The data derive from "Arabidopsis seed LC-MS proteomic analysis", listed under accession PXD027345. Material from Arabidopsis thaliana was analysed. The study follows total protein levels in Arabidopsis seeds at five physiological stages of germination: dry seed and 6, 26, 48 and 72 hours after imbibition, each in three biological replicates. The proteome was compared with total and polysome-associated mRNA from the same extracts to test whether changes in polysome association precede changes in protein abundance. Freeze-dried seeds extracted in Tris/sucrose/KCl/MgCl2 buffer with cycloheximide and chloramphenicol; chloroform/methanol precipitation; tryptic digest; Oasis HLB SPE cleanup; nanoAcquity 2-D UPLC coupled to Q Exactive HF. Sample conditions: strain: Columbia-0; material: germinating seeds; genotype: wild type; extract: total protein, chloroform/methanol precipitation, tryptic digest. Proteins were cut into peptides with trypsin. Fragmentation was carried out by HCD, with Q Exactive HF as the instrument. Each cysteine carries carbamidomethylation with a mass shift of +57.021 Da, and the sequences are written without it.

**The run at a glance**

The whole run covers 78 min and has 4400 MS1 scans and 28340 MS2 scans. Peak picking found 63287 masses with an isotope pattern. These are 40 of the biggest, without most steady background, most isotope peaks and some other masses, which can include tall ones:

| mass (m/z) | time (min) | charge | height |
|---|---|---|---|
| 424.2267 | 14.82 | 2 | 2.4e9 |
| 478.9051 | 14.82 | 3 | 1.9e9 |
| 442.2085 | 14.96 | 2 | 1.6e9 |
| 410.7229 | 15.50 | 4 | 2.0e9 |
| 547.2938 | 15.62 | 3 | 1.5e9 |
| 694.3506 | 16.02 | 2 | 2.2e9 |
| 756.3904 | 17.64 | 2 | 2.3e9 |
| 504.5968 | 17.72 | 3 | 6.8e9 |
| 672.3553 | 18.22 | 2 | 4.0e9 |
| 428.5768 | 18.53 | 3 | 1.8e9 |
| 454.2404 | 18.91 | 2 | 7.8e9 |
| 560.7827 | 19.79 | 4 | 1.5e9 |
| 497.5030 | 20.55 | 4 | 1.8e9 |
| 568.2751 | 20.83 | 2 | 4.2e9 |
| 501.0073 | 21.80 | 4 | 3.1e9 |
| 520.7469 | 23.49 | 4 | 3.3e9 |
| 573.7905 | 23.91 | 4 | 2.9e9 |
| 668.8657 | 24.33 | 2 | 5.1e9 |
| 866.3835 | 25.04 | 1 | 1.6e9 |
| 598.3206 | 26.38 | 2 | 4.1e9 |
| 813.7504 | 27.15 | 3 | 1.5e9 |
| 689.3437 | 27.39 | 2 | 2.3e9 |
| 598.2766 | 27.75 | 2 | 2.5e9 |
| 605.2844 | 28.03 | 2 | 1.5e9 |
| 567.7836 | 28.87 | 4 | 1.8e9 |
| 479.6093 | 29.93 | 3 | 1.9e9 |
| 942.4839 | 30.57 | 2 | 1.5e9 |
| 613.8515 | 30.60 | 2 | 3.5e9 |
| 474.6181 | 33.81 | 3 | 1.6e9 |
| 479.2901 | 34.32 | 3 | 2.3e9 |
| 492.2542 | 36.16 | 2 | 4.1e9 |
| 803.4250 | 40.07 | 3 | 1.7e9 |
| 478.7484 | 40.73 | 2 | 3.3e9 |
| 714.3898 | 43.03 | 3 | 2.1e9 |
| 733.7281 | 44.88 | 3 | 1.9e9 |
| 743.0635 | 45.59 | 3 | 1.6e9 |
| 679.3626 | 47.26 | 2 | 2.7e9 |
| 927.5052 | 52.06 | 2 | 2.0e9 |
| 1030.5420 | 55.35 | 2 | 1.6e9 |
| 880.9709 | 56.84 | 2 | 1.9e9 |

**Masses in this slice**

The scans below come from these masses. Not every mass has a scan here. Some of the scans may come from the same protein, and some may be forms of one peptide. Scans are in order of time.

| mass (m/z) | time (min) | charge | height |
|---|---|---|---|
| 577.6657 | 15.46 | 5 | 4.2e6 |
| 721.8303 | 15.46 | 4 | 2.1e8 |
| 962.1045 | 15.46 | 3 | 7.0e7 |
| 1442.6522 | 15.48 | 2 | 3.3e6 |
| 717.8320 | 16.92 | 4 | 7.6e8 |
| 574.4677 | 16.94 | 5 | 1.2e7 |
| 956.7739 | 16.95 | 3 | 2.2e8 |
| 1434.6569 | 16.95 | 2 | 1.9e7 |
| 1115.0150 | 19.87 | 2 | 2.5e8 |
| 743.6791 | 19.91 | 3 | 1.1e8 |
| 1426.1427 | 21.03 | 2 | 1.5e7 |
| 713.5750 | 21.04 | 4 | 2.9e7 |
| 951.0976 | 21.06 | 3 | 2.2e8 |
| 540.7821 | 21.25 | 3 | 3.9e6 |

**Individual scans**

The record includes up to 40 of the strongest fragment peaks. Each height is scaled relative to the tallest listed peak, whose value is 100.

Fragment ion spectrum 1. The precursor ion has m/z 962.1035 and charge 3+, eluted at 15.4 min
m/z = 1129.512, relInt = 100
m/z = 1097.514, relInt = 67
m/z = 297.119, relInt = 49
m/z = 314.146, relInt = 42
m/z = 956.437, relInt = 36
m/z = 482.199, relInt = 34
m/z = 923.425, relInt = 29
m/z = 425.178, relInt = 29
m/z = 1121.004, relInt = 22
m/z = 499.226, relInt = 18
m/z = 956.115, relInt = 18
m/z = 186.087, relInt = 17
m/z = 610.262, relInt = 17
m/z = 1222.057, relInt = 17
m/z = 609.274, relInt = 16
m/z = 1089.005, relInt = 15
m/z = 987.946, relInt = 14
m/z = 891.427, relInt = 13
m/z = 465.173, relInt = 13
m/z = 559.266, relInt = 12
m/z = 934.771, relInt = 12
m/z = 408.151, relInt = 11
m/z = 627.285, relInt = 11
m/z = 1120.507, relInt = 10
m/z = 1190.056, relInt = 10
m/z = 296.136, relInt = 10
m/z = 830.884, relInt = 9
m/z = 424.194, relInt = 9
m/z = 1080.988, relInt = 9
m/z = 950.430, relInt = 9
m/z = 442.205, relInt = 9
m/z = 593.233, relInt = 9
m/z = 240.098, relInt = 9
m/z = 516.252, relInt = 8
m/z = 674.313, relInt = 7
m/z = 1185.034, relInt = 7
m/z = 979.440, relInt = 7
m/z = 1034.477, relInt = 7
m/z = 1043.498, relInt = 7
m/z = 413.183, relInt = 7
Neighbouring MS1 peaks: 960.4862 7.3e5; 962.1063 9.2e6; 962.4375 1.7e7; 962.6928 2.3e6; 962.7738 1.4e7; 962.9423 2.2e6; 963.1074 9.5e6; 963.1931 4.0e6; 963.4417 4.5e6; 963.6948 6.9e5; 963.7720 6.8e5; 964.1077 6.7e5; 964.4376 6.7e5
Candidate: QGQQGQPWEGQGQQGQQGFRDM(ox)HQK (0.99)
Source protein: 12S seed storage protein CRC (CRC, Q96318)
Peak identities: 186.087 is b2 | 296.136 is b3-H2O | 297.119 is b3-NH3 | 314.146 is b3 | 413.183 is internal-PWE | 424.194 is b4-H2O | 425.178 is b4-NH3 | 442.205 is b4 | 482.199 is b5-NH3 | 499.226 is b5 | 559.266 is y4 | 609.274 is b6-H2O | 610.262 is b6-NH3 | 627.285 is b6 | 674.313 is y11++ | 830.884 is y14++ | 891.427 is y16-CH4SO++ | 923.425 is y16++ | 979.440 is y17-NH3++ | 987.946 is y17++ | 1034.477 is y8 | 1080.988 is y18++ | 1097.514 is y19-CH4SO++ | 1120.507 is y19-H2O++ | 1121.004 is y19-NH3++ | 1129.512 is y19++ | 1185.034 is y20-NH3++ | 1190.056 is y21-CH4SO++ | 1222.057 is y21++

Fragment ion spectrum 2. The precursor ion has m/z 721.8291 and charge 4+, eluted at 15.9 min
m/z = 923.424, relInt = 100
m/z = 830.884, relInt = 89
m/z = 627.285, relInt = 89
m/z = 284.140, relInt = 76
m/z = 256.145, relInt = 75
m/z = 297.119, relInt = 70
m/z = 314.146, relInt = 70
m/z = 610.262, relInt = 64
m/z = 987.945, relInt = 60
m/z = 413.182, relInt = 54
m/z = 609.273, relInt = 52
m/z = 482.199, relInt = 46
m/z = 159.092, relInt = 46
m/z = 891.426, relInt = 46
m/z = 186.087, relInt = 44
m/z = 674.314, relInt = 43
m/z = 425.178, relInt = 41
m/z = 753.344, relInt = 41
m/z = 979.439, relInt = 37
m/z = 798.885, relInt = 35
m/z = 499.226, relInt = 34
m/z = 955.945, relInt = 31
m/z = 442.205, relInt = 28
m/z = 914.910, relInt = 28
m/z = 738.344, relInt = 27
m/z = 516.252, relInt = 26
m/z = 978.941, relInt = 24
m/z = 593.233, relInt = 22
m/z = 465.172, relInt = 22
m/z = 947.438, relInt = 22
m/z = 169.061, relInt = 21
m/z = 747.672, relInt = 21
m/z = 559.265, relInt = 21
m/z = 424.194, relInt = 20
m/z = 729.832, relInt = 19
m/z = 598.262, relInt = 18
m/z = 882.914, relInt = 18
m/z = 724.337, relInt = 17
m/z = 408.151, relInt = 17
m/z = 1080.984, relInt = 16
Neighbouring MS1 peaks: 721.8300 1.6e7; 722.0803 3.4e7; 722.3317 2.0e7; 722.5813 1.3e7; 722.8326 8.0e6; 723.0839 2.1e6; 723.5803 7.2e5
The same neutral mass as scan 1, in a different charge state. The peaks in common include scan 1's b5, b6, y4, y11++, y14++, y16++, y17++ and y18++.
Candidate: QGQQGQPWEGQGQQGQQGFRDM(ox)HQK (0.98)
Source protein: 12S seed storage protein CRC (CRC, Q96318)
Peak identities: 159.092 is imm W | 169.061 is b2-NH3 | 186.087 is b2 | 256.145 is internal-PW-CO | 284.140 is internal-PW | 297.119 is b3-NH3 | 314.146 is b3 | 413.182 is internal-PWE | 424.194 is b4-H2O | 425.178 is b4-NH3 | 442.205 is b4 | 482.199 is b5-NH3 | 499.226 is b5 | 559.265 is y4 | 598.262 is internal-PWEGQ | 609.273 is b6-H2O | 610.262 is b6-NH3 | 627.285 is b6 | 674.314 is y11++ | 724.337 is b7 | 729.832 is y12-NH3++ | 738.344 is y12++ | 753.344 is y19+++ | 798.885 is y14-CH4SO++ | 830.884 is y14++ | 891.426 is y16-CH4SO++ | 914.910 is y16-NH3++ | 923.424 is y16++ | 955.945 is y17-CH4SO++ | 978.941 is y17-H2O++ | 979.439 is y17-NH3++ | 987.945 is y17++ | 1080.984 is y18++

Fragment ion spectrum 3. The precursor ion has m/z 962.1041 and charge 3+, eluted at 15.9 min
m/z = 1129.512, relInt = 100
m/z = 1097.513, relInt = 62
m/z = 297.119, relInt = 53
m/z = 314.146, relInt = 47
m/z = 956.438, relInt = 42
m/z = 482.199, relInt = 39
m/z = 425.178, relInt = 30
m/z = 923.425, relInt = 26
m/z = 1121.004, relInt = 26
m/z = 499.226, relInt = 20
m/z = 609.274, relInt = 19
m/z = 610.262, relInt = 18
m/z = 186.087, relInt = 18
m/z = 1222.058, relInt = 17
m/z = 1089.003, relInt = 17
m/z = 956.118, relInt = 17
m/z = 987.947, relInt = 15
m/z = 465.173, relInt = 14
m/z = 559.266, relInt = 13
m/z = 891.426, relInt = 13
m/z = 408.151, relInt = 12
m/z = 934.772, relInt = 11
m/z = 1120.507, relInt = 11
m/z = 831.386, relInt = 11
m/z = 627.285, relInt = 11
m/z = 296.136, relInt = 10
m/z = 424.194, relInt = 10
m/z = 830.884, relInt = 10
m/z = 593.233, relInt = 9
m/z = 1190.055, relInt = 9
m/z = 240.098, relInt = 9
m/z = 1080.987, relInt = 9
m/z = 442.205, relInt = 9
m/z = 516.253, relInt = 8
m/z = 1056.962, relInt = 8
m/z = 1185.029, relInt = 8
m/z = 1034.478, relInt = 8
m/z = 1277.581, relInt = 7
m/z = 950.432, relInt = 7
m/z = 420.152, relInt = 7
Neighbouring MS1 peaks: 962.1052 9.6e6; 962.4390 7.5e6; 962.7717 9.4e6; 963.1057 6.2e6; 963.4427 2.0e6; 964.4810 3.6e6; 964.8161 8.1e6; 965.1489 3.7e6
The same precursor as scan 1. Recurring here: scan 1's y4, y8, y14++, y16++, y17++, y18++, y19++ and y21++.
Candidate: QGQQGQPWEGQGQQGQQGFRDM(ox)HQK (0.90)
Source protein: 12S seed storage protein CRC (CRC, Q96318)
Peak identities: 186.087 is b2 | 296.136 is b3-H2O | 297.119 is b3-NH3 | 314.146 is b3 | 424.194 is b4-H2O | 425.178 is b4-NH3 | 442.205 is b4 | 482.199 is b5-NH3 | 499.226 is b5 | 559.266 is y4 | 609.274 is b6-H2O | 610.262 is b6-NH3 | 627.285 is b6 | 830.884 is y14++ | 831.386 is y14++ iso1 | 891.426 is y16-CH4SO++ | 923.425 is y16++ | 987.947 is y17++ | 1034.478 is y8 | 1080.987 is y18++ | 1097.513 is y19-CH4SO++ | 1120.507 is y19-H2O++ | 1121.004 is y19-NH3++ | 1129.512 is y19++ | 1185.029 is y20-NH3++ | 1190.055 is y21-CH4SO++ | 1222.058 is y21++

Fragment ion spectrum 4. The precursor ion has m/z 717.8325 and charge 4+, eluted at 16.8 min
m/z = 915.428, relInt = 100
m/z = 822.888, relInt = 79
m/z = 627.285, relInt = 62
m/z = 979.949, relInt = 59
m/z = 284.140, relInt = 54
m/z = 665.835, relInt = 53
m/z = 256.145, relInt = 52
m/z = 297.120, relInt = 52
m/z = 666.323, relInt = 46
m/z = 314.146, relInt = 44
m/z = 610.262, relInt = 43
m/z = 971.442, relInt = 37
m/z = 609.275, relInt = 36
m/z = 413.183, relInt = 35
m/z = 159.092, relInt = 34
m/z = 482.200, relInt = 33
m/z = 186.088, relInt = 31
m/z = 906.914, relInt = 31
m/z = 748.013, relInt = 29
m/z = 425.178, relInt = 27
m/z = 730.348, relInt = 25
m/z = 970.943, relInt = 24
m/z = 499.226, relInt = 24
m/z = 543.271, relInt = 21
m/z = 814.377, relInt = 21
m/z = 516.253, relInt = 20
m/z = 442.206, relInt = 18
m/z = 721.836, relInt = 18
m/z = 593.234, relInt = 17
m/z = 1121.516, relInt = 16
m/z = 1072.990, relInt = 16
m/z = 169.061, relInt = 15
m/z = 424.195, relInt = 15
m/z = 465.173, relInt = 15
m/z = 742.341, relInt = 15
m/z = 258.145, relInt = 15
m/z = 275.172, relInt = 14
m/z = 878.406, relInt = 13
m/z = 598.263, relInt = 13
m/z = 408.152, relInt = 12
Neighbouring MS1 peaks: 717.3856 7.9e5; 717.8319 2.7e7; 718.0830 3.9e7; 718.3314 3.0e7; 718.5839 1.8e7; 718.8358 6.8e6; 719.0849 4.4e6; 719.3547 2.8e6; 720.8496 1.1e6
Relative to scan 2, this peptide measures about 15.99 Da lighter. The peaks in common include scan 2's b2, b3, b4, b5 and b6. Moved by the same mass, divided by the ion's charge: that scan's y4 to 543.271, y11++ to 666.323, y12++ to 730.348, y14++ to 822.888, y16++ to 915.428.
Candidate: QGQQGQPWEGQGQQGQQGFRDMHQK (0.99)
Source protein: 12S seed storage protein CRC (CRC, Q96318)
Peak identities: 159.092 is imm W | 169.061 is b2-NH3 | 186.088 is b2 | 256.145 is internal-PW-CO | 258.145 is y2-NH3 | 275.172 is y2 | 284.140 is internal-PW | 297.120 is b3-NH3 | 314.146 is b3 | 413.183 is internal-PWE | 424.195 is b4-H2O | 425.178 is b4-NH3 | 442.206 is b4 | 482.200 is b5-NH3 | 499.226 is b5 | 543.271 is y4 | 598.263 is internal-PWEGQ | 609.275 is b6-H2O | 610.262 is b6-NH3 | 627.285 is b6 | 666.323 is y11++ | 721.836 is y12-NH3++ | 730.348 is y12++ | 748.013 is y19+++ | 814.377 is y14-NH3++ | 822.888 is y14++ | 878.406 is y15-NH3++ | 906.914 is y16-NH3++ | 915.428 is y16++ | 970.943 is y17-H2O++ | 971.442 is y17-NH3++ | 979.949 is y17++ | 1072.990 is y18++ | 1121.516 is y19++

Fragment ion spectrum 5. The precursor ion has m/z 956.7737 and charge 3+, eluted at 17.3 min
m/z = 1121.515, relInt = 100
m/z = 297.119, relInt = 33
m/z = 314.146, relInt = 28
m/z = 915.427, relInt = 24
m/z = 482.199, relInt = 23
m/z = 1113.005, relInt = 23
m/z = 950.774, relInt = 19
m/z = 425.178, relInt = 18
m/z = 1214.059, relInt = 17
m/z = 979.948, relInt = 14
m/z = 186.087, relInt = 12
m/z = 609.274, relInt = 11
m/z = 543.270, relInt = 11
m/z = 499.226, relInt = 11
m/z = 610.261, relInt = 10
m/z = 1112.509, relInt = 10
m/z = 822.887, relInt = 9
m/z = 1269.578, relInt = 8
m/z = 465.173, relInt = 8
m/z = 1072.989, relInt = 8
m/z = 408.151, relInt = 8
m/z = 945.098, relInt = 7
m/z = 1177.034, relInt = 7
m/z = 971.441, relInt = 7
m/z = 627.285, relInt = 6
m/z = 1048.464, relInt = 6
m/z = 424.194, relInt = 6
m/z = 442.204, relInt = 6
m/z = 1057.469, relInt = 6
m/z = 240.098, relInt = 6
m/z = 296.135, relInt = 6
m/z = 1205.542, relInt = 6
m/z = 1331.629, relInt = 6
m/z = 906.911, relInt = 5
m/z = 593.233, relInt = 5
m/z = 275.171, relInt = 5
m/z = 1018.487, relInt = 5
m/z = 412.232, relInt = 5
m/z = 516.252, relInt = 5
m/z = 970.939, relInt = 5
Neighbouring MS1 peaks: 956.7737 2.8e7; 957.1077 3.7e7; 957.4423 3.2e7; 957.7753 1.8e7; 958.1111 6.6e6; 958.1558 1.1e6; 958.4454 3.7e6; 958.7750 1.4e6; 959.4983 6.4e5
The same neutral mass as scan 4, in a different charge state. Recurring here: that scan's b6, y2, y4, y14++, y16++, y17++, y18++ and y19++.
Candidate: QGQQGQPWEGQGQQGQQGFRDMHQK (0.99)
Source protein: 12S seed storage protein CRC (CRC, Q96318)
Peak identities: 186.087 is b2 | 275.171 is y2 | 296.135 is b3-H2O | 297.119 is b3-NH3 | 314.146 is b3 | 412.232 is y3 | 424.194 is b4-H2O | 425.178 is b4-NH3 | 442.204 is b4 | 482.199 is b5-NH3 | 499.226 is b5 | 543.270 is y4 | 609.274 is b6-H2O | 610.261 is b6-NH3 | 627.285 is b6 | 822.887 is y14++ | 906.911 is y16-NH3++ | 915.427 is y16++ | 950.774 is parent-H2O+++ | 970.939 is y17-H2O++ | 971.441 is y17-NH3++ | 979.948 is y17++ | 1018.487 is y8 | 1072.989 is y18++ | 1112.509 is y19-H2O++ | 1113.005 is y19-NH3++ | 1121.515 is y19++ | 1177.034 is y20-NH3++ | 1205.542 is y21-NH3++ | 1214.059 is y21++ | 1269.578 is y22-NH3++ | 1331.629 is y11

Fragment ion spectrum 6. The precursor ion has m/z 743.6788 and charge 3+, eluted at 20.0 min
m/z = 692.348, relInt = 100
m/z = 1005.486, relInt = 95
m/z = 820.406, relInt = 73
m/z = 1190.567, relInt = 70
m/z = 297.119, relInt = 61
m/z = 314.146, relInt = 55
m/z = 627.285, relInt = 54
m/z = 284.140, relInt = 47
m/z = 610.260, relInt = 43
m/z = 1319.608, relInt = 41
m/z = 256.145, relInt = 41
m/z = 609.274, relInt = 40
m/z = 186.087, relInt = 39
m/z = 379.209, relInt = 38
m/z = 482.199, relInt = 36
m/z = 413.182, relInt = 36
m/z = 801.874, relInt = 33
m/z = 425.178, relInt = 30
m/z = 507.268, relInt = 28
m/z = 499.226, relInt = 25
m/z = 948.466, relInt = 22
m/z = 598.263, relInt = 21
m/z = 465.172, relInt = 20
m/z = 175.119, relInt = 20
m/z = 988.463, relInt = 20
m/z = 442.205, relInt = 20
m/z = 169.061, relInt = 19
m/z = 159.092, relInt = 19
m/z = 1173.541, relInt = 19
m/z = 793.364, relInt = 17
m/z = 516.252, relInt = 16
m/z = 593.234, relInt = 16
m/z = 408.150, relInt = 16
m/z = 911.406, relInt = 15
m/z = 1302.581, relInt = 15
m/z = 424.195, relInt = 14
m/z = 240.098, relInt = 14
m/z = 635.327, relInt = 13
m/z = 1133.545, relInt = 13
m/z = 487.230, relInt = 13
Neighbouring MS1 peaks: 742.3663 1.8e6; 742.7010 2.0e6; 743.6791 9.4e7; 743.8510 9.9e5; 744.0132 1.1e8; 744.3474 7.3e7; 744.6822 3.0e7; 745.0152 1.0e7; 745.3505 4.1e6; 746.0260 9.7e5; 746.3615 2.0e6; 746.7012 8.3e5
Against scan 5, this peptide measures about 639.28 Da lighter. Recurring here: that scan's b2, b3, b4, b5 and b6. Shifted by that mass, divided by the ion's charge: scan 5's y8 to 379.209 (y3 here), y11 to 692.348 (y6 here), y19++ to 801.874 (y14++ here).
Candidate: QGQQGQPWEGQGQQGQQGFR (0.99)
Source protein: 12S seed storage protein CRC (CRC, Q96318)
Peak identities: 159.092 is imm W | 169.061 is b2-NH3 | 175.119 is y1 | 186.087 is b2 | 256.145 is internal-PW-CO | 284.140 is internal-PW | 297.119 is b3-NH3 | 314.146 is b3 | 379.209 is y3 | 413.182 is internal-PWE | 424.195 is b4-H2O | 425.178 is b4-NH3 | 442.205 is b4 | 482.199 is b5-NH3 | 499.226 is b5 | 507.268 is y4 | 598.263 is internal-PWEGQ | 609.274 is b6-H2O | 610.260 is b6-NH3 | 627.285 is b6 | 635.327 is y5 | 692.348 is y6 | 793.364 is y14-NH3++ | 801.874 is y14++ | 820.406 is y7 | 948.466 is y8 | 988.463 is y9-NH3 | 1005.486 is y9 | 1133.545 is y10 | 1173.541 is y11-NH3 | 1190.567 is y11 | 1302.581 is y12-NH3 | 1319.608 is y12

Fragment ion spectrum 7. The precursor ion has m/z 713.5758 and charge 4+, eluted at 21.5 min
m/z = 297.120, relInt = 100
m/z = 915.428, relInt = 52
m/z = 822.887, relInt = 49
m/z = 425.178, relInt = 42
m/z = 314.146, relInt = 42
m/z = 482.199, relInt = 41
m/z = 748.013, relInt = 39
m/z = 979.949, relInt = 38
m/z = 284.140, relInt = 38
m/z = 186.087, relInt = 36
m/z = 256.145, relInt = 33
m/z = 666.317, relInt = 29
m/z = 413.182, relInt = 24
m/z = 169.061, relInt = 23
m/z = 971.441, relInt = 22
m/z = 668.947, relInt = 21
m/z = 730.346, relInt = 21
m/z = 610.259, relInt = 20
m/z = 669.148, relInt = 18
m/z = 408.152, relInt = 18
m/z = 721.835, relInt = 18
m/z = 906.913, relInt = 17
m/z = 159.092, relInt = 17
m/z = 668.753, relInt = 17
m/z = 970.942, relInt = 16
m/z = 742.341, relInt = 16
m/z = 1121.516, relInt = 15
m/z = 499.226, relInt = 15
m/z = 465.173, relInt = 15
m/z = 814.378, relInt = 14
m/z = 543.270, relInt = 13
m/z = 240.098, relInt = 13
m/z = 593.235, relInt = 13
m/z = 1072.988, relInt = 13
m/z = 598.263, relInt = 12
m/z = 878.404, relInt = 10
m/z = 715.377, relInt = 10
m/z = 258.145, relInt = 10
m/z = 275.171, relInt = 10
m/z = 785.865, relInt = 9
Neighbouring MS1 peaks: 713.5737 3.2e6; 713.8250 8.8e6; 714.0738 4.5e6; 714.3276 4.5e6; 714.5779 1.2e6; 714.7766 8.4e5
Relative to scan 5, this peptide measures about 17.03 Da lighter. Recurring here: that scan's y2, y4, y14++, y16++, y17++, y18++ and y19++. Shifted by that mass: that scan's b2 to 169.061, b3 to 297.120, b4 to 425.178, b5 to 482.199, b6 to 610.259.
Candidate: (pyro)-QGQQGQPWEGQGQQGQQGFRDMHQK (0.99)
Source protein: 12S seed storage protein CRC (CRC, Q96318)
Peak identities: 159.092 is imm W | 169.061 is b2 | 186.087 is internal-GQ | 256.145 is internal-PW-CO | 258.145 is y2-NH3 | 275.171 is y2 | 284.140 is internal-PW | 297.120 is b3 | 314.146 is internal-GQQ | 408.152 is b4-NH3 | 413.182 is internal-PWE | 425.178 is b4 | 465.173 is b5-NH3 | 482.199 is b5 | 543.270 is y4 | 593.235 is b6-NH3 | 598.263 is internal-PWEGQ | 610.259 is b6 | 666.317 is y11++ | 721.835 is y12-NH3++ | 730.346 is y12++ | 748.013 is y19+++ | 785.865 is y13-NH3++ | 814.378 is y14-NH3++ | 822.887 is y14++ | 878.404 is y15-NH3++ | 906.913 is y16-NH3++ | 915.428 is y16++ | 970.942 is y17-H2O++ | 971.441 is y17-NH3++ | 979.949 is y17++ | 1072.988 is y18++ | 1121.516 is y19++

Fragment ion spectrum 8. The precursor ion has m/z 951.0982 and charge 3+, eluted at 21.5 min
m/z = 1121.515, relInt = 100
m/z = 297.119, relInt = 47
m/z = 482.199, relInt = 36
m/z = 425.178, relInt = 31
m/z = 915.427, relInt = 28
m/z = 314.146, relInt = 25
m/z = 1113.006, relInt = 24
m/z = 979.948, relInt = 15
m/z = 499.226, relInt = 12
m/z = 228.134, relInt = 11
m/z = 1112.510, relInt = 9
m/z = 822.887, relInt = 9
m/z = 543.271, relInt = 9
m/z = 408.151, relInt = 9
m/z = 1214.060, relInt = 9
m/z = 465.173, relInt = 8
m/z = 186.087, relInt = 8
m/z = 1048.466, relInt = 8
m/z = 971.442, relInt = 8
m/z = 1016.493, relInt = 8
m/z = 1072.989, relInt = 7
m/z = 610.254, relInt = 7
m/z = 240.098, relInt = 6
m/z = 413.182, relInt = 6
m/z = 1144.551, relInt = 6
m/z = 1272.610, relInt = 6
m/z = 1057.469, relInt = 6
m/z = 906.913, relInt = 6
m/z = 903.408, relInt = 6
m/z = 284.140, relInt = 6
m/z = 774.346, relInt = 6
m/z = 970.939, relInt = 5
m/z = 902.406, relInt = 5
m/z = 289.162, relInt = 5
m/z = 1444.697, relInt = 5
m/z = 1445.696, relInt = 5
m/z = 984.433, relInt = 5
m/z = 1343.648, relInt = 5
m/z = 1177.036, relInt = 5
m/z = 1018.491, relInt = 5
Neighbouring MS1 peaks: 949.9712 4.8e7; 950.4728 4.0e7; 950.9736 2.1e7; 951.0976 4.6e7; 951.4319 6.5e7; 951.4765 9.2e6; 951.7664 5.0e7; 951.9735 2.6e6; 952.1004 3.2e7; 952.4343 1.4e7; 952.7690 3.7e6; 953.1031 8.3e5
The same neutral mass as scan 7, in a different charge state and at about the same time. Shared peaks include scan 7's b5, b6, y4, y14++, y16++, y17++, y18++ and y19++.
Candidate: (pyro)-QGQQGQPWEGQGQQGQQGFRDMHQK (0.90)
Source protein: 12S seed storage protein CRC (CRC, Q96318)
Peak identities: 186.087 is internal-GQ | 284.140 is internal-PW | 297.119 is b3 | 314.146 is internal-GQQ | 408.151 is b4-NH3 | 413.182 is internal-PWE | 425.178 is b4 | 465.173 is b5-NH3 | 482.199 is b5 | 543.271 is y4 | 610.254 is b6 | 822.887 is y14++ | 906.913 is y16-NH3++ | 915.427 is y16++ | 970.939 is y17-H2O++ | 971.442 is y17-NH3++ | 979.948 is y17++ | 1018.491 is y8 | 1072.989 is y18++ | 1112.510 is y19-H2O++ | 1113.006 is y19-NH3++ | 1121.515 is y19++ | 1177.036 is y20-NH3++ | 1214.060 is y21++

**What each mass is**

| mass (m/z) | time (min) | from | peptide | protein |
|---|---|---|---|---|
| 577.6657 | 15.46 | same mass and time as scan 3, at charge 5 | QGQQGQPWEGQGQQGQQGFRDM(ox)HQK | CRC |
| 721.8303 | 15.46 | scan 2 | QGQQGQPWEGQGQQGQQGFRDM(ox)HQK | CRC |
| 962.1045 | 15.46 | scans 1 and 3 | QGQQGQPWEGQGQQGQQGFRDM(ox)HQK | CRC |
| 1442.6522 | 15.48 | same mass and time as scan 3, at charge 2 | QGQQGQPWEGQGQQGQQGFRDM(ox)HQK | CRC |
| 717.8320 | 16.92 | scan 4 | QGQQGQPWEGQGQQGQQGFRDMHQK | CRC |
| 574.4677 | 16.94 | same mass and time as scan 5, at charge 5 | QGQQGQPWEGQGQQGQQGFRDMHQK | CRC |
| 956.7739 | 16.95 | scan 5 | QGQQGQPWEGQGQQGQQGFRDMHQK | CRC |
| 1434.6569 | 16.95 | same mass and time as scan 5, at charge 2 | QGQQGQPWEGQGQQGQQGFRDMHQK | CRC |
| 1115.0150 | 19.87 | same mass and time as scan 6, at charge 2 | QGQQGQPWEGQGQQGQQGFR | CRC |
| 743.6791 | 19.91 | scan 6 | QGQQGQPWEGQGQQGQQGFR | CRC |
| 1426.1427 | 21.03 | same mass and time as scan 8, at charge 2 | (pyro)-QGQQGQPWEGQGQQGQQGFRDMHQK | CRC |
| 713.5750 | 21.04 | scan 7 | (pyro)-QGQQGQPWEGQGQQGQQGFRDMHQK | CRC |
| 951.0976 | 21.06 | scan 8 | (pyro)-QGQQGQPWEGQGQQGQQGFRDMHQK | CRC |
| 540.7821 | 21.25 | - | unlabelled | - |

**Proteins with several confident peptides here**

- Scans 1, 2, 3, 4, 5, 6, 7 and 8: 2 peptides of 12S seed storage protein CRC (CRC, Q96318). These scans cover residues 171-195 of its 524 residues.